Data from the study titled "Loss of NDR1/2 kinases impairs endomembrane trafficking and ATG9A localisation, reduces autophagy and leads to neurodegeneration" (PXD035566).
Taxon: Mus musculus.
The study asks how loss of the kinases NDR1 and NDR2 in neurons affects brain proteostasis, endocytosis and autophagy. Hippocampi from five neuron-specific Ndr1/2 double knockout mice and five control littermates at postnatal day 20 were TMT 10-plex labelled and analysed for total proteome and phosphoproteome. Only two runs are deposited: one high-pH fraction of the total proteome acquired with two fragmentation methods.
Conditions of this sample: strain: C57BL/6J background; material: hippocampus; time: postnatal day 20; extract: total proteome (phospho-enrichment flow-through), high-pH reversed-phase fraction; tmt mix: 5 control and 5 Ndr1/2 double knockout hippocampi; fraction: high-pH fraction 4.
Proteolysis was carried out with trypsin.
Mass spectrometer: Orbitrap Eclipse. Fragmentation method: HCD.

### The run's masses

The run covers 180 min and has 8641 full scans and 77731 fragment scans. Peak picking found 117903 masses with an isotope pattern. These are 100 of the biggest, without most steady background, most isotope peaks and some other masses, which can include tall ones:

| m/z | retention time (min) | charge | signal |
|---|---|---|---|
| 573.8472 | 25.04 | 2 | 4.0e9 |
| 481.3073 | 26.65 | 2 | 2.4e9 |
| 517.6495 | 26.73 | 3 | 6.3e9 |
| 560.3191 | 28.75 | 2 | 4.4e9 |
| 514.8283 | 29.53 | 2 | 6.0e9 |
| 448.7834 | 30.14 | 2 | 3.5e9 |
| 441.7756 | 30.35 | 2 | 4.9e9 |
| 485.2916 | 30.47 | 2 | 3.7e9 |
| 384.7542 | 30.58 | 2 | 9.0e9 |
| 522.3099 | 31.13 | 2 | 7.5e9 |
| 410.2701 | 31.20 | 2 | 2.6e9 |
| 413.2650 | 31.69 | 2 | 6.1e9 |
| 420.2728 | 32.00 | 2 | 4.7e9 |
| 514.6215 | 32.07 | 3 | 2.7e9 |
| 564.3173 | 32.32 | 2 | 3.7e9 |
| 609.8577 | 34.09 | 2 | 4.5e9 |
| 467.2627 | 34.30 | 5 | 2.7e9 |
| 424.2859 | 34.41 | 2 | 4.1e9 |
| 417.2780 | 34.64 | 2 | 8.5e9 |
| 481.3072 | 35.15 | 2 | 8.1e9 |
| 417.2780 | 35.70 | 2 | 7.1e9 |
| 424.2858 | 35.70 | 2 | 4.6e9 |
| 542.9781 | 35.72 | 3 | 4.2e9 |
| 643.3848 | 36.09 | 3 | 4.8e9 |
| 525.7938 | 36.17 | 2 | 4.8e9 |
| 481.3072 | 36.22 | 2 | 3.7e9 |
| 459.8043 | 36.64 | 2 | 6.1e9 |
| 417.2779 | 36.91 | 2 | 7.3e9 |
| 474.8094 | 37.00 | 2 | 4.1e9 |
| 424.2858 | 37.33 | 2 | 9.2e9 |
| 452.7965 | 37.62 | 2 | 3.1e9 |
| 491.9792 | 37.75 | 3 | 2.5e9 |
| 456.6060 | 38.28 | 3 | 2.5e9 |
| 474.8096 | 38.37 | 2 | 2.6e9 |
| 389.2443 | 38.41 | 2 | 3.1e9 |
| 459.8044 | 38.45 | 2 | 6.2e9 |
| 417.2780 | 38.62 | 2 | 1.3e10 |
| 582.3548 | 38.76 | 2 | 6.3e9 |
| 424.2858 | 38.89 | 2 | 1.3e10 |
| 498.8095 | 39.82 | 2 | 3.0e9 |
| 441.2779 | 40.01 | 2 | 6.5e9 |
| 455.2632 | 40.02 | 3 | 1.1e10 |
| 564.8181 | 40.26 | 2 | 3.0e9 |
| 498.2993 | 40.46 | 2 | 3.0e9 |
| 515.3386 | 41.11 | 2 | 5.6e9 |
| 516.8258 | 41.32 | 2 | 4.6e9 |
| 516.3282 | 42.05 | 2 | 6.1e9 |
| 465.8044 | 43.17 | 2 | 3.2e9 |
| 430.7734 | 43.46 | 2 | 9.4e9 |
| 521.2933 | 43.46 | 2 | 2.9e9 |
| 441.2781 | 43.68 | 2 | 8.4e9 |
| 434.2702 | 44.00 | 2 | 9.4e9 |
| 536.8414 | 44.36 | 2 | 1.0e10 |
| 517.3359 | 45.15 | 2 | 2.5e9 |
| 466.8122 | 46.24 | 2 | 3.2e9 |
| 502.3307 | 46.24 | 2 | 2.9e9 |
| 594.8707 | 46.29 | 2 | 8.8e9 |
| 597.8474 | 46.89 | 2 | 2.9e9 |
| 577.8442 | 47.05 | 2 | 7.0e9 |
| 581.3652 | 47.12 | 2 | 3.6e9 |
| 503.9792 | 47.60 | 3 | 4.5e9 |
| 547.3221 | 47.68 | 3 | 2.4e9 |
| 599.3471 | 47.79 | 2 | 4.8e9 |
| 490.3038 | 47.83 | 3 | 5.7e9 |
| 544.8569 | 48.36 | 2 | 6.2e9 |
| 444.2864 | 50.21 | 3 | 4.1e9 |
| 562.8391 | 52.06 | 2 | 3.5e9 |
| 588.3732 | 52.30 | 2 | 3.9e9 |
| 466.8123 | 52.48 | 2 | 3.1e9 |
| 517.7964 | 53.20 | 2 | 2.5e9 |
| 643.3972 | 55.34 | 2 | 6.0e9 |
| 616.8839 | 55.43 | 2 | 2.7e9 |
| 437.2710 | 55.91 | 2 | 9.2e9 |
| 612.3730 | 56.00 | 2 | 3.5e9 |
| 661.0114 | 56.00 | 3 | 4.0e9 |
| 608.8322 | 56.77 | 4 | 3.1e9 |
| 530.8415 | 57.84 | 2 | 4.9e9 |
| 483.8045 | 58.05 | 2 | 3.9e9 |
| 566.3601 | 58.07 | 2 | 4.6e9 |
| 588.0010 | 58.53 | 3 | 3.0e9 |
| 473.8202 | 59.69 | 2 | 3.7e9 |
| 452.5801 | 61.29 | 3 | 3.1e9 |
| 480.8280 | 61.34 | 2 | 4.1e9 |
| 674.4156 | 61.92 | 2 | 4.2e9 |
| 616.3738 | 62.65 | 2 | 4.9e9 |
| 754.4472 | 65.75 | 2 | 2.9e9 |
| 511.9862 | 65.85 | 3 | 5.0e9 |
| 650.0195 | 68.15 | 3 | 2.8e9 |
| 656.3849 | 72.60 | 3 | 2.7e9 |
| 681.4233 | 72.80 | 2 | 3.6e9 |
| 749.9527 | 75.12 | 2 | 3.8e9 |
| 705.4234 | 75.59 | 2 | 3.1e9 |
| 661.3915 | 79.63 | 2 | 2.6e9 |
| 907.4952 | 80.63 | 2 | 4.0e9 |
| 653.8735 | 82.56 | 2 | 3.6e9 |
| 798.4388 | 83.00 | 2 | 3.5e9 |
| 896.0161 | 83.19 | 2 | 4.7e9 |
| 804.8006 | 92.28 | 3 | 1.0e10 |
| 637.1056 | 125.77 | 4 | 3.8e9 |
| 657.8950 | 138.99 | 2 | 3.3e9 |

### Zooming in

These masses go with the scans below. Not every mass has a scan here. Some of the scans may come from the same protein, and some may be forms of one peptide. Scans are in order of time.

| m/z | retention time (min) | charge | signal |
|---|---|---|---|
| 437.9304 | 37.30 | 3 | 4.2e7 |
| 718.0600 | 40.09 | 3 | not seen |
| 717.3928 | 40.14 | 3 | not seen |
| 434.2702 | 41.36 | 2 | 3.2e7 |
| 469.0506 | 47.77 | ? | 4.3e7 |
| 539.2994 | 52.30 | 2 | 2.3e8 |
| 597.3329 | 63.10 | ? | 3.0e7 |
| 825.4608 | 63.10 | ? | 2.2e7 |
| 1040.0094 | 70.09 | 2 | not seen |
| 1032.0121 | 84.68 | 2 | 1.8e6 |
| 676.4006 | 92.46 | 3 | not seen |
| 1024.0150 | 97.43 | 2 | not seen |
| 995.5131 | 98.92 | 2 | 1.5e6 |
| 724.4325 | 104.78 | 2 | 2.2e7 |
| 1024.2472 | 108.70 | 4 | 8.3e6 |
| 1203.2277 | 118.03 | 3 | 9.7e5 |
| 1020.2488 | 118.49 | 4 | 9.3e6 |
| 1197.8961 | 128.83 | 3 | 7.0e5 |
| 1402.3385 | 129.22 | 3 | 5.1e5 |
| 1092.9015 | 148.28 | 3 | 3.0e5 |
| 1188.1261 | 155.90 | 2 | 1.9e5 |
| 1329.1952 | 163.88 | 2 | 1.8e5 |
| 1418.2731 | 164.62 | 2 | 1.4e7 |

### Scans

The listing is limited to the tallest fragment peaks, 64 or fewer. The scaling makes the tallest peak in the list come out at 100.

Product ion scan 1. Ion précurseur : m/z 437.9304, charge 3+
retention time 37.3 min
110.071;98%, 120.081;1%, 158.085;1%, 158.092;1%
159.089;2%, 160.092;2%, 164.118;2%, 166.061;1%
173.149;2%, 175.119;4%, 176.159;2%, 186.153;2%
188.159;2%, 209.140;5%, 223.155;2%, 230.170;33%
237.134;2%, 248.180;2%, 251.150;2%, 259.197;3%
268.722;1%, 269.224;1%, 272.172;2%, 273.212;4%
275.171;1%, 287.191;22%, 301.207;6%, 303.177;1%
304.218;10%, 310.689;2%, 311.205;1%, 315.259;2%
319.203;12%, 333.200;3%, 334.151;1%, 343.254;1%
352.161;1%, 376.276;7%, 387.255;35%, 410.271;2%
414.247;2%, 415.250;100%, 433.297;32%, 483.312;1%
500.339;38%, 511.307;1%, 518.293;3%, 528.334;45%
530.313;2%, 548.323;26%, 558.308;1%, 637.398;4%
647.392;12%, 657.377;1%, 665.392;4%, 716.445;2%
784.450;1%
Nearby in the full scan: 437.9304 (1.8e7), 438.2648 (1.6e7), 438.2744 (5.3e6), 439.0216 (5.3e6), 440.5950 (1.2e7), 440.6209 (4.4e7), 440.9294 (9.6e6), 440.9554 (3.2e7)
Peptide: [+229.1629]-GQLHVDGK[+229.1629]
Est. probability: 99%
Peaks accounted for: b2 at 415.250; Imm-H at 110.071; b3 at 528.334; a3 at 500.339; a2 at 387.255; cleaved tag at 230.170; y2 at 433.297; y3 at 548.323; b1 at 287.191; y4 at 647.392; y1 at 376.276; int. HV-CO at 209.140; a4 at 637.398; b4 at 665.392; a1 at 259.197; b4(2+) at 333.200; int. LH-CO at 223.155; int. HV at 237.134; y3-H2O at 530.313; int. LH at 251.150; int. HVD at 352.161; b3-NH3 at 511.307; y5 at 784.450

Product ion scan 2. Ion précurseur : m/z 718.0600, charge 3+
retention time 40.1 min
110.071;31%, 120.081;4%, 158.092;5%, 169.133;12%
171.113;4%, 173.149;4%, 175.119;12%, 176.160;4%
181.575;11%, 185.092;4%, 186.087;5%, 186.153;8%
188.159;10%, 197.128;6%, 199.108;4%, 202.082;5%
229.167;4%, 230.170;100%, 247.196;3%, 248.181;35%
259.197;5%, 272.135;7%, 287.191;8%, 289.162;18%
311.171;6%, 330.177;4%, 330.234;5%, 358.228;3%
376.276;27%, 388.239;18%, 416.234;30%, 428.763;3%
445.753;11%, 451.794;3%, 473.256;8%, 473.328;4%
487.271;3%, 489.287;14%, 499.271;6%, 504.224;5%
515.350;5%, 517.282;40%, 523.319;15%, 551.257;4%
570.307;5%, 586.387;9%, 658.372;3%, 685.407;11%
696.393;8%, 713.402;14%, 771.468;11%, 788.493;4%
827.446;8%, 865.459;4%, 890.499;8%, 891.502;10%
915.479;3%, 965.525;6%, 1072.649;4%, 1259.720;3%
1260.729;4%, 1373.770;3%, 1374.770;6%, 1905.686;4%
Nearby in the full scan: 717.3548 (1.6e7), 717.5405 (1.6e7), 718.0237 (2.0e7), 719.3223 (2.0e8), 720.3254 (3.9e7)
Peptide: [+229.1629]-GETPVNSTM[+15.9949]SIGQARK[+229.1629] selected as M+2
Est. probability: 90%
Peaks accounted for: cleaved tag at 230.170; b3 at 517.282; b2 at 416.234; y1 at 376.276; a2 at 388.239; a3 at 489.287; b5 at 713.402; a5 at 685.407; y5-NH3 at 771.468; y3-NH3 at 586.387; b1 at 287.191; b6 at 827.446; y11-CH4SO M+1 at 1374.770; int. PVN at 311.171; b3-H2O at 499.271; y2-NH3 at 515.350; a1 at 259.197; y5 at 788.493; y10-CH4SO M+1 at 1260.729; y11-CH4SO at 1373.770; y10-CH4SO at 1259.720

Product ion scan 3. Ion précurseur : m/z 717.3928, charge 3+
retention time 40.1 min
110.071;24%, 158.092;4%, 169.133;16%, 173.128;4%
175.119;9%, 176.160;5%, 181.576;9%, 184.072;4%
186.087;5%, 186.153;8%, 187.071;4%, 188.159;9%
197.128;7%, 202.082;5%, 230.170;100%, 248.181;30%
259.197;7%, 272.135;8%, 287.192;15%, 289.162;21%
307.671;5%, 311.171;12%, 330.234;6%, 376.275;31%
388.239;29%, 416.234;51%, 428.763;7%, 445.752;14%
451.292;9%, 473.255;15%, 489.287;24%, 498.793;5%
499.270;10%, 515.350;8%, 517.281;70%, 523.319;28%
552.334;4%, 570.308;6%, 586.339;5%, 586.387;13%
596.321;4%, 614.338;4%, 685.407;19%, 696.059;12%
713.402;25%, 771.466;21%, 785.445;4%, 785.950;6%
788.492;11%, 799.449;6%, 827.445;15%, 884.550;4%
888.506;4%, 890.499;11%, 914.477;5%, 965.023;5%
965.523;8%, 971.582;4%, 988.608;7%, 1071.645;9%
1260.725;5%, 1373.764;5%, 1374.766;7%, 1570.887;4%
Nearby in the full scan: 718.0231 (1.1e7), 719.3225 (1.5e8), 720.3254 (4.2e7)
Peptide: [+229.1629]-GETPVNSTM[+15.9949]SIGQARK[+229.1629]
Est. probability: 99%
Peaks accounted for: cleaved tag at 230.170; b3 at 517.281; b2 at 416.234; y1 at 376.275; a2 at 388.239; b5 at 713.402; a3 at 489.287; y5-NH3 at 771.466; a5 at 685.407; int. PV-CO at 169.133; b6 at 827.445; b1 at 287.192; y3-NH3 at 586.387; precursor-CH4SO(3+) at 696.059; int. PVN at 311.171; y5 at 788.492; b3-H2O at 499.270; y8-CH4SO at 1071.645; y6(2+) at 451.292; y2-NH3 at 515.350; int. PV at 197.128; a1 at 259.197; y7 at 988.608; y11-CH4SO M+1 at 1374.766; a6 at 799.449; y11-CH4SO at 1373.764; b7 at 914.477; a4 at 586.339; int. GQ at 186.087; int. NS at 202.082; int. GQ-CO at 158.092; y7-NH3 at 971.582; b4 at 614.338; int. NS-H2O at 184.072; b4-H2O at 596.321; y6-NH3 at 884.550

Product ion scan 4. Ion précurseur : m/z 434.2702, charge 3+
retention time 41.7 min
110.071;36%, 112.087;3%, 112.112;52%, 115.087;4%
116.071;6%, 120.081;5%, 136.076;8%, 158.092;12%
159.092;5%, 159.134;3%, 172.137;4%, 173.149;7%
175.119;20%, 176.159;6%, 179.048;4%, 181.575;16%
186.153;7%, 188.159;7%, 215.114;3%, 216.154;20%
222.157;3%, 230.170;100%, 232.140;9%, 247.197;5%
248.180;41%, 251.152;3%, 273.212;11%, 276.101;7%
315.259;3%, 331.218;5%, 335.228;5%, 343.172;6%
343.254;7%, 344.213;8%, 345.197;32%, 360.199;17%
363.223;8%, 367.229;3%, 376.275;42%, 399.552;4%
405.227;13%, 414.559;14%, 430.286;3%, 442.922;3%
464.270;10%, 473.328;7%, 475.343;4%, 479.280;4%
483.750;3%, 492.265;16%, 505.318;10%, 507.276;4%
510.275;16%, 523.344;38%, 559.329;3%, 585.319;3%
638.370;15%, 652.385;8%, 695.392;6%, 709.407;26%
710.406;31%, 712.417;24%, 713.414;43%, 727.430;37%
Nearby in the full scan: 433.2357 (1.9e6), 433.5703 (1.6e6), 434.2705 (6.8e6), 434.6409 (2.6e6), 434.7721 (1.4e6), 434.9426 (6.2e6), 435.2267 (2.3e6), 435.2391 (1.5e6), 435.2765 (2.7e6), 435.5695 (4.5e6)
Peptide: no peptide assigned

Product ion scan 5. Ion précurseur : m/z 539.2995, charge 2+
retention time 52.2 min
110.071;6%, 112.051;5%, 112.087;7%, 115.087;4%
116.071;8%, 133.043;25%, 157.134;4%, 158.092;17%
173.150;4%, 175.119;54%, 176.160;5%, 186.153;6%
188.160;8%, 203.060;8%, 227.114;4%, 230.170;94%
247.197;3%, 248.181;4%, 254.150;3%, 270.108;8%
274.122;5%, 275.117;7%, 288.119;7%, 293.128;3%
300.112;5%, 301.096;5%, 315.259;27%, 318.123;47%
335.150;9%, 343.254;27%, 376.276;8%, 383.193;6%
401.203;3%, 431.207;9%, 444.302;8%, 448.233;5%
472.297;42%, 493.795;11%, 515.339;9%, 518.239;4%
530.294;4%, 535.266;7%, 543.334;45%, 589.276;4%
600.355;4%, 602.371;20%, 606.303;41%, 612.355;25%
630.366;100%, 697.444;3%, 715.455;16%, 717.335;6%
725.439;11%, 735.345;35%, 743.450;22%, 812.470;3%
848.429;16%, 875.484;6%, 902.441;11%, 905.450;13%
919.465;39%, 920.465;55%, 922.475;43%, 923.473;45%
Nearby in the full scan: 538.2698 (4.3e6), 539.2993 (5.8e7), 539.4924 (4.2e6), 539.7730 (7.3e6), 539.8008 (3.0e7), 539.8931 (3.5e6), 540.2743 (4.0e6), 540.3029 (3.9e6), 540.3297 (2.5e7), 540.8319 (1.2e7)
Peptide: [+229.1629]-IEASLC[+57.0215]R
Est. probability: 99%
Peaks accounted for: b4 at 630.366; cleaved tag at 230.170; y1 at 175.119; y2-NH3 at 318.123; b3 at 543.334; b2 at 472.297; y5 at 606.303; y6 at 735.345; b1 at 343.254; a1 at 315.259; b4-H2O at 612.355; Imm-C(cam) at 133.043; b5 at 743.450; a4 at 602.371; y1-NH3 at 158.092; a5 at 715.455; b5-H2O at 725.439; y2 at 335.150; y3-NH3 at 431.207; a3 at 515.339; a2 at 444.302; int. EAS-H2O at 270.108; y4 at 535.266; Imm-R-NH3 at 112.087; int. EAS at 288.119; y6-H2O at 717.335; int. LC[+57.0215] at 274.122; y3 at 448.233; precursor-H2O(2+) at 530.294; y4-NH3 at 518.239; y5-NH3 at 589.276; int. EASL at 401.203

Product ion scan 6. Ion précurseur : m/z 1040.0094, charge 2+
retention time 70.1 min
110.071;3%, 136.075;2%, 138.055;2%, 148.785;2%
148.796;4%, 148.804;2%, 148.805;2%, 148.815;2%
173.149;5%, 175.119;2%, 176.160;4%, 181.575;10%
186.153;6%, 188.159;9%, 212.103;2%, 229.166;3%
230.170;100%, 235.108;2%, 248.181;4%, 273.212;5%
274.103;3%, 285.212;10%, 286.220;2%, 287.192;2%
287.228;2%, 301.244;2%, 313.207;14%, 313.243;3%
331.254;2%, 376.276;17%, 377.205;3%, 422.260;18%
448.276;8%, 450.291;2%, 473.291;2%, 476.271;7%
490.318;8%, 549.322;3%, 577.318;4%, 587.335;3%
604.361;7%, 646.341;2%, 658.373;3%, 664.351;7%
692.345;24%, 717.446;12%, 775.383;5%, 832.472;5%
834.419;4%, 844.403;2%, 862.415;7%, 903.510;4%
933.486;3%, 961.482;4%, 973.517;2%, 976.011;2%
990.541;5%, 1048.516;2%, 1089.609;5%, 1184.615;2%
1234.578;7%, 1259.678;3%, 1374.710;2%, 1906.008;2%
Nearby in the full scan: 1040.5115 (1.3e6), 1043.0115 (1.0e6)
Peptide: [+229.1629]-M[+15.9949]YTDM[+15.9949]SVSADLNNK[+229.1629]
Est. probability: 99%
Peaks accounted for: cleaved tag at 230.170; b4-CH4SO at 692.345; y1 at 376.276; y4 at 717.446; y2 at 490.318; y3 at 604.361; b2-CH4SO at 476.271; y7 at 990.541; y8 at 1089.609; y5 at 832.472; y6 at 903.510; b3-CH4SO at 577.318; b1 at 377.205; y3-NH3 at 587.335; y10-CH4SO at 1259.678; y2-NH3 at 473.291; y11-CH4SO at 1374.710; Imm-Y at 136.075; y7-NH3 at 973.517

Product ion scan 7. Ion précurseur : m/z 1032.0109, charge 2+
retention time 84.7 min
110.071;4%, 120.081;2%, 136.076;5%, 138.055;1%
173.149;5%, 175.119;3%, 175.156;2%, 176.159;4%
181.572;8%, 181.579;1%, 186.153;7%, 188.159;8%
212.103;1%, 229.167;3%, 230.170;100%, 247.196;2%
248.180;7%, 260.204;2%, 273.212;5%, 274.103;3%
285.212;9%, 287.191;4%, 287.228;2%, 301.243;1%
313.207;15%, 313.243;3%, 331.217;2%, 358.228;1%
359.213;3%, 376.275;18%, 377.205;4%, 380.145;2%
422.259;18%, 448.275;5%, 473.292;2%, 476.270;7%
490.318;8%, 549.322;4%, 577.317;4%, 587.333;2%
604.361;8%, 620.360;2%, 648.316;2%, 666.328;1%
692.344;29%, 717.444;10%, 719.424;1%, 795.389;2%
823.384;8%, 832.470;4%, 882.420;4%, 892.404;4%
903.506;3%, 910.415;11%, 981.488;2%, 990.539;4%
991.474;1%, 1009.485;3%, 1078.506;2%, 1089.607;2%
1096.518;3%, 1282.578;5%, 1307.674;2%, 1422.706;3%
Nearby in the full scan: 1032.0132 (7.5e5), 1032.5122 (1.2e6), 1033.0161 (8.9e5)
Relative to scan 6, this peptide measures about 16.00 Da lighter. Shared peaks include scan 6's y1, y2, y3, y4, y5, y6, y7 and y8.
Peptide: [+229.1629]-M[+15.9949]YTDMSVSADLNNK[+229.1629]
Est. probability: 99%
Peaks accounted for: cleaved tag at 230.170; b4-CH4SO at 692.344; y1 at 376.275; b6-CH4SO at 910.415; y4 at 717.444; b5-CH4SO at 823.384; y2 at 490.318; y3 at 604.361; b2-CH4SO at 476.270; Imm-Y at 136.076; b10-CH4SO at 1282.578; y7 at 990.539; y5 at 832.470; b3-CH4SO at 577.317; b1 at 377.205; b7-CH4SO at 1009.485; y6 at 903.506; y11 at 1422.706; b8-CH4SO at 1096.518; y3-NH3 at 587.333; y2-NH3 at 473.292; y8 at 1089.607; y10 at 1307.674

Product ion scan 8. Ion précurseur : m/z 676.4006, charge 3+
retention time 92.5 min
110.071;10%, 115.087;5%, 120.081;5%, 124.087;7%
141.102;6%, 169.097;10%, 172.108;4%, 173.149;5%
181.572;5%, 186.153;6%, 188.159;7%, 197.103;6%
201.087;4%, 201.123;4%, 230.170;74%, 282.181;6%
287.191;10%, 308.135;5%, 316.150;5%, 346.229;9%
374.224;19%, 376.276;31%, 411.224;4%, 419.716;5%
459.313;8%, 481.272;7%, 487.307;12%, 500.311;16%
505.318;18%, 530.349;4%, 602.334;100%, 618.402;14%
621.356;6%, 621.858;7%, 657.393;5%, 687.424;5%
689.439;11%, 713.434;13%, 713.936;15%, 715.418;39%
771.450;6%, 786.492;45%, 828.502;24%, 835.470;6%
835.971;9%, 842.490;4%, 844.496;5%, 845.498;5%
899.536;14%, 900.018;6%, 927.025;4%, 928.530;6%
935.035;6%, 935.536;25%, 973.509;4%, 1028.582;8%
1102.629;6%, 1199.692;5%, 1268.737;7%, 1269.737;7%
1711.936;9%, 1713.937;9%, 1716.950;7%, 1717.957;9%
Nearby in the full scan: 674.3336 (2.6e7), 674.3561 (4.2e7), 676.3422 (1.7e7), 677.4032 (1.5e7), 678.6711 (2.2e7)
Peptide: [+229.1629]-GSIDILAEGRPALEK[+229.1629]
Est. probability: 99%
Peaks accounted for: b4 at 602.334; cleaved tag at 230.170; y5 at 786.492; b5 at 715.418; y1 at 376.276; b6 at 828.502; b2 at 374.224; y2 at 505.318; y7(2+) at 500.311; y11(2+) M+1 at 713.936; b7 at 899.536; y3 at 618.402; y11(2+) at 713.434; b3 at 487.307; y4 at 689.439; b1 at 287.191; int. PA at 169.097; a2 at 346.229; a3 at 459.313; b8 at 1028.582; b10(2+) M+1 at 621.858; b10(2+) at 621.356; int. PA-CO at 141.102; int. PAL at 282.181; a5 at 687.424; y9 at 1199.692; int. SID at 316.150; int. SI at 201.123; int. AE at 201.087; int. PALE at 411.224

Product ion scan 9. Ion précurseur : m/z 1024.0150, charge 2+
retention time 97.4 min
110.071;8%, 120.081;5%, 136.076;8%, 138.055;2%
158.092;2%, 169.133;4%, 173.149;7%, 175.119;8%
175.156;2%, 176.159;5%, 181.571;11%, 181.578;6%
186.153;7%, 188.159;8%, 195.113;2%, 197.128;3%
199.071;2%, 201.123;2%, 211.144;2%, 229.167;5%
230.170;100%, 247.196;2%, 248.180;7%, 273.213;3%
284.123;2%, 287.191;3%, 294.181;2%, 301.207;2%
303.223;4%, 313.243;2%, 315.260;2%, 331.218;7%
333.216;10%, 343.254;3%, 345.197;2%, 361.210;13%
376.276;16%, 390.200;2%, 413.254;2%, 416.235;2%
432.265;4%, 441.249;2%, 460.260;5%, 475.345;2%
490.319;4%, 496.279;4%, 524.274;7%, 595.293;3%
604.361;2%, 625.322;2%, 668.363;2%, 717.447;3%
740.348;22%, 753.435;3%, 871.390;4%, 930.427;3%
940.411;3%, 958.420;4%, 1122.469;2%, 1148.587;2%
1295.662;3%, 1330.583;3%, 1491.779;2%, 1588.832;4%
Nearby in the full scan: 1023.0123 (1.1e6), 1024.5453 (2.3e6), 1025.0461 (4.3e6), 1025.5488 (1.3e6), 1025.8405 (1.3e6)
Compared with scan 7, this peptide measures about 15.99 Da lighter. Shared peaks include that scan's y1, y2, y3 and y4. Moved by the same mass: scan 7's b1 to 361.210.
Peptide: [+229.1629]-MYTDMSVSADLNNK[+229.1629]
Est. probability: 99%
Peaks accounted for: cleaved tag at 230.170; b4 at 740.348; y1 at 376.276; b1 at 361.210; a1 at 333.216; Imm-Y at 136.076; b2 at 524.274; b6 at 958.420; b5 at 871.390; y2 at 490.319; a2 at 496.279; y4 at 717.447; a6 at 930.427; b6-H2O at 940.411; b10 at 1330.583; y3 at 604.361; b3 at 625.322
Looks chimeric with: [+229.1629]-TEPPVFTAASSNSELIR (2+, m/z 1024.55): y1 at 175.119; b2 at 460.260; b5 at 753.435; y11 at 1148.587; y12 at 1295.662; y14 at 1491.779; y15 at 1588.832

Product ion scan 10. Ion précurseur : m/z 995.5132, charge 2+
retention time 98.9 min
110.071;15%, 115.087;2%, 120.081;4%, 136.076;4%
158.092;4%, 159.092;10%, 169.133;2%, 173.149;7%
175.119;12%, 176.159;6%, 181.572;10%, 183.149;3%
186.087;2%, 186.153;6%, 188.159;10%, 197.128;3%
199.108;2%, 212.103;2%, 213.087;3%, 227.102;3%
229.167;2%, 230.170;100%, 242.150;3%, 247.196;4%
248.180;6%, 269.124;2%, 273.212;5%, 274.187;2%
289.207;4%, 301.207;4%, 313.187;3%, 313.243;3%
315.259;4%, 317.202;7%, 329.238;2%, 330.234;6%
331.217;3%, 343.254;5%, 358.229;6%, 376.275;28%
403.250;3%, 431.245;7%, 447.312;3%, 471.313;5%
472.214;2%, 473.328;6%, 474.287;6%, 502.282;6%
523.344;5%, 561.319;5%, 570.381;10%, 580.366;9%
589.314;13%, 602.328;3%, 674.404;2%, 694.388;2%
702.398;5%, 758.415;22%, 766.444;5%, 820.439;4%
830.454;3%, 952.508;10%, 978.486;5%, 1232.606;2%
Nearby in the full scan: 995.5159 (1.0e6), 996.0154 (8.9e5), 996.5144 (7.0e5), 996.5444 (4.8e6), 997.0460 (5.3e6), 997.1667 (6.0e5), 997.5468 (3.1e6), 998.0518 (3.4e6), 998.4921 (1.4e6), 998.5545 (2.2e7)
Peptide: [+229.1629]-SNASIQTWDGVLQGER
Est. probability: 99%
Peaks accounted for: cleaved tag at 230.170; y7 at 758.415; b4 at 589.314; y1 at 175.119; Imm-W at 159.092; b2 at 431.245; b1 at 317.202; b3 at 502.282; a3 at 474.287; a4 at 561.319; b5 at 702.398; a1 at 289.207; y1-NH3 at 158.092; b6 at 830.454; y5 at 602.328; a2 at 403.250; a5 at 674.404; b9 at 1232.606; y4-NH3 at 472.214

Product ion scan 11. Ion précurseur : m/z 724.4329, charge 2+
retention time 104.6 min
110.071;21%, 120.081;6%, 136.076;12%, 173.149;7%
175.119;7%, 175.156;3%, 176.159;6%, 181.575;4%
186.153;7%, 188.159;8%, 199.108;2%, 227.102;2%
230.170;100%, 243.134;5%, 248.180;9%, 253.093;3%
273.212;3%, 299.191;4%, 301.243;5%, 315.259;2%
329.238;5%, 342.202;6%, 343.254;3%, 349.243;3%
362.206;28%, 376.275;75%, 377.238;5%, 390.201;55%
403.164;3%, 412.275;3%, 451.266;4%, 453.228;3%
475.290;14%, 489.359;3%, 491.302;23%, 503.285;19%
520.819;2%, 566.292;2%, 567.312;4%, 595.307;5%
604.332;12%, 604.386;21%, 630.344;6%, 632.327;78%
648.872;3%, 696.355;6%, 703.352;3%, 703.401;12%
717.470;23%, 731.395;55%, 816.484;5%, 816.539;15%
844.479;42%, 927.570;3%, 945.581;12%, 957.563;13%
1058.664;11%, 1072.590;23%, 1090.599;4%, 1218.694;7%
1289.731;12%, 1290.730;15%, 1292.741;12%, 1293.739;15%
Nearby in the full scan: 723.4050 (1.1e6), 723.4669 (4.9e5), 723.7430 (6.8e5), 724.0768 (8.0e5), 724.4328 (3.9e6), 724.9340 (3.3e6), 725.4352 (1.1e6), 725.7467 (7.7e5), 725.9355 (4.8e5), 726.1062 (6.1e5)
Peptide: [+229.1629]-C[+57.0215]IEVLIDK[+229.1629]
Est. probability: 99%
Peaks accounted for: cleaved tag at 230.170; b3 at 632.327; y1 at 376.275; b4 at 731.395; b1 at 390.201; b5 at 844.479; a1 at 362.206; b7 at 1072.590; y4 at 717.470; y2 at 491.302; y3 at 604.386; b2 at 503.285; y5 at 816.539; a2 at 475.290; b6 at 957.563; y6 at 945.581; a4 at 703.401; a3 at 604.332; y7 at 1058.664; int. IEV at 342.202; int. IE at 243.134; a5 at 816.484; y6-H2O at 927.570

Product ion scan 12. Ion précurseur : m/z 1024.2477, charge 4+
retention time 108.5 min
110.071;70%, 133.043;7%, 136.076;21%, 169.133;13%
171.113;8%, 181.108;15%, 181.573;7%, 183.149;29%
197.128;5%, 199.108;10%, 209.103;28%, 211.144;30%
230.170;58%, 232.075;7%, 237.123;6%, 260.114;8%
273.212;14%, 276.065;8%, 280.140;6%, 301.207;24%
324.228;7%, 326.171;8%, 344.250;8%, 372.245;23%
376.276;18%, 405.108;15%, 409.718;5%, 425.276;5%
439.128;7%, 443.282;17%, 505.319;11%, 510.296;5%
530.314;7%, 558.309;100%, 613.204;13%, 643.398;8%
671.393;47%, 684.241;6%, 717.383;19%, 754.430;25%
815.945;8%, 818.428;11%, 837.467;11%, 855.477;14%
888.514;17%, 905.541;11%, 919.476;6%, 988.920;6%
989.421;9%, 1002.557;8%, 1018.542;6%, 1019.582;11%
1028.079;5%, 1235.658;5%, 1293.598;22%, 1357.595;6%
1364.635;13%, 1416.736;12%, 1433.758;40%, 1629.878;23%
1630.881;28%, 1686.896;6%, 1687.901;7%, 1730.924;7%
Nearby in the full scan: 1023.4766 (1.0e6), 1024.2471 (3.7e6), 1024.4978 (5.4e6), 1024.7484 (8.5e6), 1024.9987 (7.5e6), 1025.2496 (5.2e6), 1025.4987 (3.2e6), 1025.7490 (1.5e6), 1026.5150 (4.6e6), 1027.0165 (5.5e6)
Peptide: [+229.1629]-AAADLM[+15.9949]TYC[+57.0215]DAHAC[+57.0215]EDPLITPVPTSENPFREK[+229.1629]
Est. probability: 99%
Peaks accounted for: b4 at 558.309; Imm-H at 110.071; cleaved tag at 230.170; b5 at 671.393; y10 at 1433.758; int. PL at 211.144; int. PL-CO at 183.149; y12 M+1 at 1630.881; int. AH at 209.103; b6-CH4SO at 754.430; b1 at 301.207; y12 at 1629.878; b2 at 372.245; b10-CH4SO at 1293.598; Imm-Y at 136.076; y10(2+) at 717.383; y1 at 376.276; b3 at 443.282; y5-NH3 at 888.514; int. C[+57.0215]ED at 405.108; int. AH-CO at 181.108; b7-CH4SO at 855.477; a1 at 273.212; b11-CH4SO at 1364.635; int. PV-CO at 169.133; y10-NH3 at 1416.736; y5 at 905.541; y2 at 505.319; b6 at 818.428; y6 at 1019.582; int. TP at 199.108; int. C[+57.0215]D at 276.065; y6-NH3 at 1002.557; a5 at 643.398; a2 at 344.250; int. TP-CO at 171.113; int. DPL at 326.171; int. AC[+57.0215] at 232.075; y13 at 1730.924; int. PLI at 324.228; a4 at 530.314; Imm-C(cam) at 133.043; int. YC[+57.0215]D at 439.128; b7 at 919.476; int. AHA at 280.140; b10 at 1357.595; b8-CH4SO at 1018.542; int. PV at 197.128; y6(2+) at 510.296; b3-H2O at 425.276; y8 at 1235.658

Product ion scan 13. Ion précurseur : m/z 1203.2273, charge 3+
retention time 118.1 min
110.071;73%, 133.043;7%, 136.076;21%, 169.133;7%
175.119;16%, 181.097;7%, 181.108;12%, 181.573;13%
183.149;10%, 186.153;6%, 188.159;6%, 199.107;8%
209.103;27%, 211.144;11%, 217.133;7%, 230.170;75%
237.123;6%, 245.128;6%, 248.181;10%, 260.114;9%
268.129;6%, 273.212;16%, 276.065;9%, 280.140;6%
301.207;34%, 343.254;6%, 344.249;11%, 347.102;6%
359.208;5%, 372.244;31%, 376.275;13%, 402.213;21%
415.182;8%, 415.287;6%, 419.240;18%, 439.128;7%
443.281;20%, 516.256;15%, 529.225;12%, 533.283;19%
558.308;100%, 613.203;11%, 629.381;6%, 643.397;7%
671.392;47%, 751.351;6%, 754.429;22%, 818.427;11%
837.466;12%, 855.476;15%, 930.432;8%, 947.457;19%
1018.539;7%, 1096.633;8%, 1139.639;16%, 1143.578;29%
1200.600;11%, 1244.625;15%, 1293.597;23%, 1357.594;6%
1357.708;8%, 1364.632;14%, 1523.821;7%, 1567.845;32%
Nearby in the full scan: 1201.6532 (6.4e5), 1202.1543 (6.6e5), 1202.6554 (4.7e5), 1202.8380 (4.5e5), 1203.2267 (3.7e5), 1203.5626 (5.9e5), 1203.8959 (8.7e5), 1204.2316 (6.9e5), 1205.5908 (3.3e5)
Compared with scan 12, the neutral mass is about 486.30 Da lighter. The peaks in common include that scan's b1, b2, b3, b4, b5, b6 and b10. Moved by the same mass: scan 12's y5 to 419.240 (y3 here), y6 to 533.283 (y4 here), y10 to 947.457 (y8 here), y12 to 1143.578 (y10 here), y13 to 1244.625 (y11 here).
Peptide: [+229.1629]-AAADLM[+15.9949]TYC[+57.0215]DAHAC[+57.0215]EDPLITPVPTSENPFR
Est. probability: 99%
Peaks accounted for: b4 at 558.308; cleaved tag at 230.170; Imm-H at 110.071; b5 at 671.392; b1 at 301.207; y14 at 1567.845; b2 at 372.244; y10 at 1143.578; int. AH at 209.103; b10-CH4SO at 1293.597; b6-CH4SO at 754.429; y3-NH3 at 402.213; Imm-Y at 136.076; b3 at 443.281; y8 at 947.457; y4 at 533.283; y3 at 419.240; y1 at 175.119; a1 at 273.212; b7-CH4SO at 855.476; y4-NH3 at 516.256; y11 at 1244.625; b11-CH4SO at 1364.632; int. PTSEN at 529.225; int. AH-CO at 181.108; int. PL at 211.144; a2 at 344.249; b6 at 818.427; int. PL-CO at 183.149; int. C[+57.0215]D at 276.065; y8-NH3 at 930.432; int. PTSE at 415.182; y12 at 1357.708; int. TP at 199.107; int. YC[+57.0215]D at 439.128; int. TP-H2O at 181.097; int. PF-CO at 217.133; b8-CH4SO at 1018.539; a5 at 643.397; Imm-C(cam) at 133.043; int. PF at 245.128; int. AHA at 280.140; int. C[+57.0215]DA at 347.102; a3 at 415.287; b10 at 1357.594

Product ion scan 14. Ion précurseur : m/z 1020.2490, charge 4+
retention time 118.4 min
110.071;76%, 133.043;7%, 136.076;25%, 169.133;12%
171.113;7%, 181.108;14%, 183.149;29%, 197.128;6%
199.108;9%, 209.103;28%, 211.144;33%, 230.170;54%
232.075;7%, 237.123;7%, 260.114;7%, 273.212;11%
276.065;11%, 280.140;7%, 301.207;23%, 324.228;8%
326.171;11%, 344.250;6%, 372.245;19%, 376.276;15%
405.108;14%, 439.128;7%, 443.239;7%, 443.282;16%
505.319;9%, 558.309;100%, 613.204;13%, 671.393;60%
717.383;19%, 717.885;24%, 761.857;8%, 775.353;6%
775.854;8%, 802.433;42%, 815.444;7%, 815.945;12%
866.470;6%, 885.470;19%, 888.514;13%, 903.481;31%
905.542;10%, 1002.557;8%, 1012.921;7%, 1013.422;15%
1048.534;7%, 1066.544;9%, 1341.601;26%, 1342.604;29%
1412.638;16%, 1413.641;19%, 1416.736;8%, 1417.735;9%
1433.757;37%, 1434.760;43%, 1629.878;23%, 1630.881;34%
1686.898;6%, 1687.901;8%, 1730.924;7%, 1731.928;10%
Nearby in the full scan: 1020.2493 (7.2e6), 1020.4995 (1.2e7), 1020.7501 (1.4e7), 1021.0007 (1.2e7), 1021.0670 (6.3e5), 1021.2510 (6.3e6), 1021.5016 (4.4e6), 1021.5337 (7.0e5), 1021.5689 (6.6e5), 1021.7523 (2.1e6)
Relative to scan 12, the neutral mass is about 15.99 Da lighter. The peaks in common include scan 12's b5, y1, y2, y5, y10, y10(2+), y12 and y13. Shifted by that mass: that scan's b6 to 802.433, b7 to 903.481, b10 to 1341.601.
Peptide: [+229.1629]-AAADLMTYC[+57.0215]DAHAC[+57.0215]EDPLITPVPTSENPFREK[+229.1629]
Est. probability: 99%
Peaks accounted for: b4 at 558.309; Imm-H at 110.071; b5 at 671.393; cleaved tag at 230.170; y10 M+1 at 1434.760; b6 at 802.433; y10 at 1433.757; y12 M+1 at 1630.881; int. PL at 211.144; b7 at 903.481; b10 M+1 at 1342.604; int. PL-CO at 183.149; int. AH at 209.103; b10 at 1341.601; Imm-Y at 136.076; y10(2+) M+1 at 717.885; b1 at 301.207; y12 at 1629.878; b7-H2O at 885.470; b2 at 372.245; b11 M+1 at 1413.641; y10(2+) at 717.383; b11 at 1412.638; b3 at 443.282; b16(2+) M+1 at 1013.422; y1 at 376.276; int. C[+57.0215]ED at 405.108; int. AH-CO at 181.108; y5-NH3 at 888.514; int. PV-CO at 169.133; y12(2+) M+1 at 815.945; a1 at 273.212; int. DPL at 326.171; int. C[+57.0215]D at 276.065; y5 at 905.542; y13 M+1 at 1731.928; y2 at 505.319; b8 at 1066.544; y10-NH3 M+1 at 1417.735; int. TP at 199.108; b12(2+) M+1 at 775.854; y10-NH3 at 1416.736; y6-NH3 at 1002.557; int. PLI at 324.228; Imm-C(cam) at 133.043; int. AC[+57.0215] at 232.075; y13 at 1730.924; y12(2+) at 815.444; int. TP-CO at 171.113; int. AHA at 280.140; int. YC[+57.0215]D at 439.128; b16(2+) at 1012.921; b8-H2O at 1048.534; b12(2+) at 775.353; a2 at 344.250; int. PV at 197.128

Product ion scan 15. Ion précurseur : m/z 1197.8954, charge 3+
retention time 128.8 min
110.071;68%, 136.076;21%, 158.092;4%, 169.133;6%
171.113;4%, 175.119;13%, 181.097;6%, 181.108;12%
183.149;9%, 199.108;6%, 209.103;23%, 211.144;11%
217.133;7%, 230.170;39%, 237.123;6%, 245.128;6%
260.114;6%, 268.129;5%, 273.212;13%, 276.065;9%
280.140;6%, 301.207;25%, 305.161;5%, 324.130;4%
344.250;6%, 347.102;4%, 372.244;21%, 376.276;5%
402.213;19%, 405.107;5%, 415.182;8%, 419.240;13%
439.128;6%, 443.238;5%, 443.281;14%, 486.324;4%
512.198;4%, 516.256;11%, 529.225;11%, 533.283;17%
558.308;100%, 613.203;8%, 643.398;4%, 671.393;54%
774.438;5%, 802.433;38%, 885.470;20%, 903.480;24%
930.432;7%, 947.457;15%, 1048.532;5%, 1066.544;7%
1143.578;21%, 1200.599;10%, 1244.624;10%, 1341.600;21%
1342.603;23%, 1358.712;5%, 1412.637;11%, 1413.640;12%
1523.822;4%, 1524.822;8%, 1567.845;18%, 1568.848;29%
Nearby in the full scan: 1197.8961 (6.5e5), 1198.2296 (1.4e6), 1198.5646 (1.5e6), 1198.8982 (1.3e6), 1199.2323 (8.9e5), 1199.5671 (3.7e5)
Against scan 13, this peptide measures about 16.00 Da lighter. The peaks in common include that scan's b5, y1, y3, y4, y8, y10, y11 and y14. Shifted by that mass: scan 13's b6 to 802.433, b10 to 1341.600.
Peptide: [+229.1629]-AAADLMTYC[+57.0215]DAHAC[+57.0215]EDPLITPVPTSENPFR
Est. probability: 99%
Peaks accounted for: b4 at 558.308; Imm-H at 110.071; b5 at 671.393; cleaved tag at 230.170; b6 at 802.433; y14 M+1 at 1568.848; b1 at 301.207; b7 at 903.480; int. AH at 209.103; b10 M+1 at 1342.603; b2 at 372.244; b10 at 1341.600; y10 at 1143.578; Imm-Y at 136.076; b7-H2O at 885.470; y3-NH3 at 402.213; y14 at 1567.845; y4 at 533.283; y8 at 947.457; b3 at 443.281; y3 at 419.240; y1 at 175.119; a1 at 273.212; b11 M+1 at 1413.640; int. AH-CO at 181.108; y4-NH3 at 516.256; b11 at 1412.637; int. PTSEN at 529.225; int. PL at 211.144; y11 at 1244.624; int. PL-CO at 183.149; int. C[+57.0215]D at 276.065; int. PTSE at 415.182; b8 at 1066.544; int. PF-CO at 217.133; y8-NH3 at 930.432; a2 at 344.250; int. YC[+57.0215]D at 439.128; int. AHA at 280.140; int. TP at 199.108; int. PF at 245.128; int. TP-H2O at 181.097; int. C[+57.0215]ED at 405.107; y2-NH3 at 305.161; a6 at 774.438; b8-H2O at 1048.532; int. C[+57.0215]DA at 347.102; a5 at 643.398; int. TP-CO at 171.113; int. DAH at 324.130; y1-NH3 at 158.092

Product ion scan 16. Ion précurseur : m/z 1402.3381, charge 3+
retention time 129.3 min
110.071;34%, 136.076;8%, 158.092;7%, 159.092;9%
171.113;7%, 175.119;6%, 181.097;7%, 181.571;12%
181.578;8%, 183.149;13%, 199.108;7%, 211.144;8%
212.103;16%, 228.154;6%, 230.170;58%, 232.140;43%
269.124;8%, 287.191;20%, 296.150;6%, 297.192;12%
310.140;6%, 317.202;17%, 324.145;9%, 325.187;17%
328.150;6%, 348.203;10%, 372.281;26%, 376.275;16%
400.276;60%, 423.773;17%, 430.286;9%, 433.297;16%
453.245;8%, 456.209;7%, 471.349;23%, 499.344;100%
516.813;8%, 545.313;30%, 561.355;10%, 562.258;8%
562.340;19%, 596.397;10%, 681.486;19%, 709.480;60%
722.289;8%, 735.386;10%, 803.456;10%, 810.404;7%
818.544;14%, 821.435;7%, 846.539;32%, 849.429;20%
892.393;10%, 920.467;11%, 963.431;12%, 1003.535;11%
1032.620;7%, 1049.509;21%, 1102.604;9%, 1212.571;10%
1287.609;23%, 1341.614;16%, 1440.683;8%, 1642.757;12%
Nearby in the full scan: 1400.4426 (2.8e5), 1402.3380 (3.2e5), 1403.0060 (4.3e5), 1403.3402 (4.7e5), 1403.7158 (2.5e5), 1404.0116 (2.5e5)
Peptide: [+229.1629]-GLVPLHWADDDGNPTEQYPLNPNGSPGGIAGIC[+57.0215]SQDGR selected as M+1
Est. probability: 90%
Peaks accounted for: b3 at 499.344; b5 at 709.480; b2 at 400.276; cleaved tag at 230.170; y2 at 232.140; Imm-H at 110.071; b6 at 846.539; a2 at 372.281; y13 at 1287.609; a3 at 471.349; b1 at 287.191; a5 at 681.486; b6(2+) at 423.773; int. PLN at 325.187; int. NP at 212.103; y26-NH3(2+) at 1341.614; a6 at 818.544; int. PL-CO at 183.149; y17 at 1642.757; y9 at 963.431; y8 at 892.393; int. PLH at 348.203; b4 at 596.397; Imm-W at 159.092; int. HW at 324.145; b7(2+) at 516.813; y6 at 722.289; int. PL at 211.144; int. GNP at 269.124; Imm-Y at 136.076; int. PGGIAG at 453.245; y5 at 562.258; int. PTEQ at 456.209; int. PT-H2O at 181.097; b7 at 1032.620; int. GI at 171.113; y1-NH3 at 158.092; b13(2+) at 810.404; int. PT at 199.108; int. HW-CO at 296.150; int. PTE-H2O at 310.140; y1 at 175.119; int. PTE at 328.150

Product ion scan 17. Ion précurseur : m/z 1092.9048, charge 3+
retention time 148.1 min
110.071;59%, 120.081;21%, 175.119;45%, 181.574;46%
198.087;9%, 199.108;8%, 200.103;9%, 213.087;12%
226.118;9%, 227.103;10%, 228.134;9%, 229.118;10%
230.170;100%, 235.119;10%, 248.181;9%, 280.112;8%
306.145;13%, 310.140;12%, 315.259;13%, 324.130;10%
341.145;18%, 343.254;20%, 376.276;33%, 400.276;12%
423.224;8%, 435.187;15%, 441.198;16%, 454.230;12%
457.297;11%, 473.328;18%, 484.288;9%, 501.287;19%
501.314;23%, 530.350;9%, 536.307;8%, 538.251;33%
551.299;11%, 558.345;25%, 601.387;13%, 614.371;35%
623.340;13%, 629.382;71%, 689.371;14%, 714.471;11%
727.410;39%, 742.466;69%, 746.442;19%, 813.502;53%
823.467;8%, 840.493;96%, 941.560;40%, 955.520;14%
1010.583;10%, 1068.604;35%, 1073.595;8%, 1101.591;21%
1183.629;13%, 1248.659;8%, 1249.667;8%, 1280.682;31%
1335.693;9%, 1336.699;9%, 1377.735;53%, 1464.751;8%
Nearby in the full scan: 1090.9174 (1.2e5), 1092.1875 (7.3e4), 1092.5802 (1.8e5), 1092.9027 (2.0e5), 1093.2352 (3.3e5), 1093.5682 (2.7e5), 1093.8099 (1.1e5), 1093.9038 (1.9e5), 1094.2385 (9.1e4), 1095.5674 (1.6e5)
Peptide: [+229.1629]-LGGTALAQC[+57.0215]FSQLGEHPPDLDLPENLVR
Est. probability: 99%
Peaks accounted for: cleaved tag at 230.170; y7 at 840.493; b5 at 629.382; b6 at 742.466; Imm-H at 110.071; b7 at 813.502; y12 at 1377.735; y1 at 175.119; b8 at 941.560; y6 at 727.410; y9 at 1068.604; int. PPDLD at 538.251; y11 at 1280.682; b4 at 558.345; y4 at 501.314; Imm-F at 120.081; b9 at 1101.591; b1 at 343.254; int. PEN at 341.145; int. PDLD at 441.198; y12(2+) at 689.371; y8 at 955.520; y10 at 1183.629; a1 at 315.259; a5 at 601.387; int. PD at 213.087; b2 at 400.276; int. LPEN at 454.230; int. PPD at 310.140; a6 at 714.471; b3 at 457.297; int. HP at 235.119; int. GEH at 324.130; int. DL at 229.118; int. PE at 227.103; int. AQ at 200.103; a4 at 530.350; y4-NH3 at 484.288; b11 M+1 at 1336.699; int. NL at 228.134; b11 at 1335.693; a9 at 1073.595; b10 M+1 at 1249.667; int. PE-CO at 199.108; int. PPDL at 423.224; y7-NH3 at 823.467; b10 at 1248.659

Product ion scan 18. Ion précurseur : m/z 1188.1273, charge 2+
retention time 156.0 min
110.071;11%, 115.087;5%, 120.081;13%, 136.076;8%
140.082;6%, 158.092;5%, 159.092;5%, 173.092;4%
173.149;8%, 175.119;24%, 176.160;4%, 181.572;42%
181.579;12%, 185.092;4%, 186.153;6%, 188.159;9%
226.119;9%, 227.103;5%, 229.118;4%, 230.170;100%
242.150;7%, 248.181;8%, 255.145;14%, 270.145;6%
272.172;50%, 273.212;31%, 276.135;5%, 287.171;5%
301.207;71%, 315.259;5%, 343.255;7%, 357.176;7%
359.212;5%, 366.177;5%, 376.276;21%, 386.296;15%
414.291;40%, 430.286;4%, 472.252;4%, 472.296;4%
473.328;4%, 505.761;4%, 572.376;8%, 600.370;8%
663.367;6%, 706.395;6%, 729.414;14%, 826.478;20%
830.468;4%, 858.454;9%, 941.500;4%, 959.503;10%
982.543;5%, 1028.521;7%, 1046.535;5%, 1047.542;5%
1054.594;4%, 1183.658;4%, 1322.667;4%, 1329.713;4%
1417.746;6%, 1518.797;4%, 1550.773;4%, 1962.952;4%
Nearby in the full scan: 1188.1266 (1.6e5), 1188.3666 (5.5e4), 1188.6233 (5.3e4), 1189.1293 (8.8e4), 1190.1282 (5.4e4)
Peptide: [+229.1629]-ALWEETSFQLDLLQAEPR
Est. probability: 99%
Peaks accounted for: cleaved tag at 230.170; b1 at 301.207; y2 at 272.172; b2 at 414.291; a1 at 273.212; y1 at 175.119; y7 at 826.478; a2 at 386.296; y2-NH3 at 255.145; b4 at 729.414; Imm-F at 120.081; b6 at 959.503; b5 at 858.454; b3 at 600.370; a3 at 572.376; b7-H2O at 1028.521; int. QL at 242.150; int. QLD at 357.176; y1-NH3 at 158.092; b7 M+1 at 1047.542; Imm-W at 159.092; b7 at 1046.535; int. FQ at 276.135; int. EP at 227.103; int. LD at 229.118; y9 at 1054.594; y11 at 1329.713; y4 at 472.252; y8 at 941.500

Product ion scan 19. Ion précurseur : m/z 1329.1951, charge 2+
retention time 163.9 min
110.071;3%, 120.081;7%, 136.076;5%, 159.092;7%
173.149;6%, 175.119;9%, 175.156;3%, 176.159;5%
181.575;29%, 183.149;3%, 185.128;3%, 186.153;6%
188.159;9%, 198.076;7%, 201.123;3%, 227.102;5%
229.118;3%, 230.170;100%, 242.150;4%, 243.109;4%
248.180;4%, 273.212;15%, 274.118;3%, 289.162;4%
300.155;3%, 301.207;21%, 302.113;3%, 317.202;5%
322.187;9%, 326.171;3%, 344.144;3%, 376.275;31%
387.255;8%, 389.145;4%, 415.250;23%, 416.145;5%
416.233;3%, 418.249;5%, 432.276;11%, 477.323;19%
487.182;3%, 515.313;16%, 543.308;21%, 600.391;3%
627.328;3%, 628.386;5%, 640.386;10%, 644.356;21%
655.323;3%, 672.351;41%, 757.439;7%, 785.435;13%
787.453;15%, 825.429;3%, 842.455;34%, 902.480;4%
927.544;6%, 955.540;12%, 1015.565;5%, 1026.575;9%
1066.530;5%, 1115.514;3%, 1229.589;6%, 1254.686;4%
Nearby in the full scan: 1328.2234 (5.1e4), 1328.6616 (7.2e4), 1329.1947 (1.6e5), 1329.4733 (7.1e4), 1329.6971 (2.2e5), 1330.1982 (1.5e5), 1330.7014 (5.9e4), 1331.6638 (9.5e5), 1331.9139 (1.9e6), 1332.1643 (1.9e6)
Peptide: [+229.1629]-ANQELGLALDSWDLDFYTK[+229.1629]
Est. probability: 99%
Peaks accounted for: cleaved tag at 230.170; b4 at 672.351; b6 at 842.455; y1 at 376.275; b2 at 415.250; a4 at 644.356; b1 at 301.207; b3 at 543.308; y2 at 477.323; a3 at 515.313; y4 at 787.453; a1 at 273.212; b5 at 785.435; b7 at 955.540; y3 at 640.386; b8 at 1026.575; a2 at 387.255; Imm-F at 120.081; Imm-W at 159.092; a5 at 757.439; a7 at 927.544; Imm-Y at 136.076; y6 at 1015.565; b10 at 1254.686; int. DSW at 389.145; int. GLA at 242.150; y5 at 902.480; int. NQ at 243.109; b6-NH3 at 825.429; int. WD at 302.113; int. LA at 185.128; b4-NH3 at 655.323; int. SW at 274.118; int. LD at 229.118; int. DLD at 344.144; int. LD-CO at 201.123; int. ELG at 300.155

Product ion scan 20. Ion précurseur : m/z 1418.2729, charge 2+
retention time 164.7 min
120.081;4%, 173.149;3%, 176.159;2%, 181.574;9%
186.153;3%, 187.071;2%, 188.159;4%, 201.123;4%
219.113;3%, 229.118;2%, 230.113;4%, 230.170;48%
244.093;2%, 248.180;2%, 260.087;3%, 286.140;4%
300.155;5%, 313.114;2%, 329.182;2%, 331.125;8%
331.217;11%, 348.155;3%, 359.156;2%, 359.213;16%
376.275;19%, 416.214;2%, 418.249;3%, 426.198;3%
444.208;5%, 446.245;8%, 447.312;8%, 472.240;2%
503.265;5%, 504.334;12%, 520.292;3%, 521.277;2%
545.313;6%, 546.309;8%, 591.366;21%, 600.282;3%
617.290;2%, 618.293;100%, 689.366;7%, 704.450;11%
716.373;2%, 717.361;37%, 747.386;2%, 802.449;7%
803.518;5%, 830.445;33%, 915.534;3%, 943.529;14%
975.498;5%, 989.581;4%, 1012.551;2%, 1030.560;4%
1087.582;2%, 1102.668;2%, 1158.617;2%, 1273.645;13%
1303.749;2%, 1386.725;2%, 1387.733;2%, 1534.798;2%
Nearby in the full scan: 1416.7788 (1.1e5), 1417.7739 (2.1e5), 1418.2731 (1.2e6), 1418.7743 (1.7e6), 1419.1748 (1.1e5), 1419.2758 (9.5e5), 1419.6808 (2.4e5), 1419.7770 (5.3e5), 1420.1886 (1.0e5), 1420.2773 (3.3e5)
Peptide: [+229.1629]-ESGDVLLSGADIFAELGEVISGAK[+229.1629]
Est. probability: 90%
Peaks accounted for: b4 at 618.293; cleaved tag at 230.170; b5 at 717.361; b6 at 830.445; y4 at 591.366; y1 at 376.275; b1 at 359.213; b7 at 943.529; b11 at 1273.645; y3 at 504.334; y5 at 704.450; a1 at 331.217; b2 at 446.245; y2 at 447.312; int. SGAD at 331.125; a6 at 802.449; a5 at 689.366; b3 at 503.265; y6 at 803.518; int. ADI at 300.155; b8 at 1030.560; Imm-F at 120.081; y8 at 989.581; int. GEV at 286.140; int. LS at 201.123; int. SGD at 260.087; a2 at 418.249; y7-NH3 at 915.534; int. FAE at 348.155; int. FA at 219.113; b4-H2O at 600.282; y9 at 1102.668; b8-H2O at 1012.551; b9 at 1087.582; int. AD at 187.071; int. DI at 229.118; b10 at 1158.617; int. SGDV at 359.156; b12 M+1 at 1387.733; int. GAD at 244.093; int. LSGA at 329.182; b12 at 1386.725

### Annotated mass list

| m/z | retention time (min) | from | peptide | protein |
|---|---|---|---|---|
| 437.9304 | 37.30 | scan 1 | [+229.1629]-GQLHVDGK[+229.1629] | Pfas |
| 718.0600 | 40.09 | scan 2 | [+229.1629]-GETPVNSTM[+15.9949]SIGQARK[+229.1629] selected as M+2 | Gng3 |
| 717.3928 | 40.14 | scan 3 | [+229.1629]-GETPVNSTM[+15.9949]SIGQARK[+229.1629] | Gng3 |
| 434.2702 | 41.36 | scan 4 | unassigned | - |
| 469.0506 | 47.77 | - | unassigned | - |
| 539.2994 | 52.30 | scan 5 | [+229.1629]-IEASLC[+57.0215]R | Gng3 |
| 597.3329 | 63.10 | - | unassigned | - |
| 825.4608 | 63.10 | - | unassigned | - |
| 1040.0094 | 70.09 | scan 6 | [+229.1629]-M[+15.9949]YTDM[+15.9949]SVSADLNNK[+229.1629] | Cul2 |
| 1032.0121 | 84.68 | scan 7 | [+229.1629]-M[+15.9949]YTDMSVSADLNNK[+229.1629] | Cul2 |
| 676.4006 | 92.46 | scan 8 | [+229.1629]-GSIDILAEGRPALEK[+229.1629] | Pfas |
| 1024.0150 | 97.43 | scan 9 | [+229.1629]-MYTDMSVSADLNNK[+229.1629] | Cul2 |
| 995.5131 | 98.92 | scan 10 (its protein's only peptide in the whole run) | [+229.1629]-SNASIQTWDGVLQGER | Adarb1 (rests on one peptide) |
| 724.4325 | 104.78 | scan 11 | [+229.1629]-C[+57.0215]IEVLIDK[+229.1629] | Cul2 |
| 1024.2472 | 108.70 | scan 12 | [+229.1629]-AAADLM[+15.9949]TYC[+57.0215]DAHAC[+57.0215]EDPLITPVPTSENPFREK[+229.1629] | Gng3 |
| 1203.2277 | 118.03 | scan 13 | [+229.1629]-AAADLM[+15.9949]TYC[+57.0215]DAHAC[+57.0215]EDPLITPVPTSENPFR | Gng3 |
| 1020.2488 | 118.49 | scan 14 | [+229.1629]-AAADLMTYC[+57.0215]DAHAC[+57.0215]EDPLITPVPTSENPFREK[+229.1629] | Gng3 |
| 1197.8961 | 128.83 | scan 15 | [+229.1629]-AAADLMTYC[+57.0215]DAHAC[+57.0215]EDPLITPVPTSENPFR | Gng3 |
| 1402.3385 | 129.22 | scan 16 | [+229.1629]-GLVPLHWADDDGNPTEQYPLNPNGSPGGIAGIC[+57.0215]SQDGR selected as M+1 | Pfas |
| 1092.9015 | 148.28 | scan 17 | [+229.1629]-LGGTALAQC[+57.0215]FSQLGEHPPDLDLPENLVR | Pfas |
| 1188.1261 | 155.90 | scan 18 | [+229.1629]-ALWEETSFQLDLLQAEPR | Pfas |
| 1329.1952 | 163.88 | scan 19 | [+229.1629]-ANQELGLALDSWDLDFYTK[+229.1629] | Pfas |
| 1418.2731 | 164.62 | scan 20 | [+229.1629]-ESGDVLLSGADIFAELGEVISGAK[+229.1629] | - |

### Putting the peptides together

- Scans 1, 8, 16, 17, 18 and 19: 6 peptides of Phosphoribosylformylglycinamidine synthase (Pfas, Q5SUR0). These scans cover residues 172-205, 237-244, 862-889, 1008-1025 and 1252-1289 of its 1337 residues.
- Scans 2, 3, 5, 12, 13, 14 and 15: 4 peptides of Guanine nucleotide-binding protein G(I)/G(S)/G(O) subunit gamma-3 (Gng3, P63216). These scans cover residues 3-18, 25-31 and 37-68 of its 75 residues.
- Scans 6, 7, 9 and 11: 2 peptides of Cullin-2 (Cul2, Q9D4H8). These scans cover residues 476-489 and 721-728 of its 745 residues.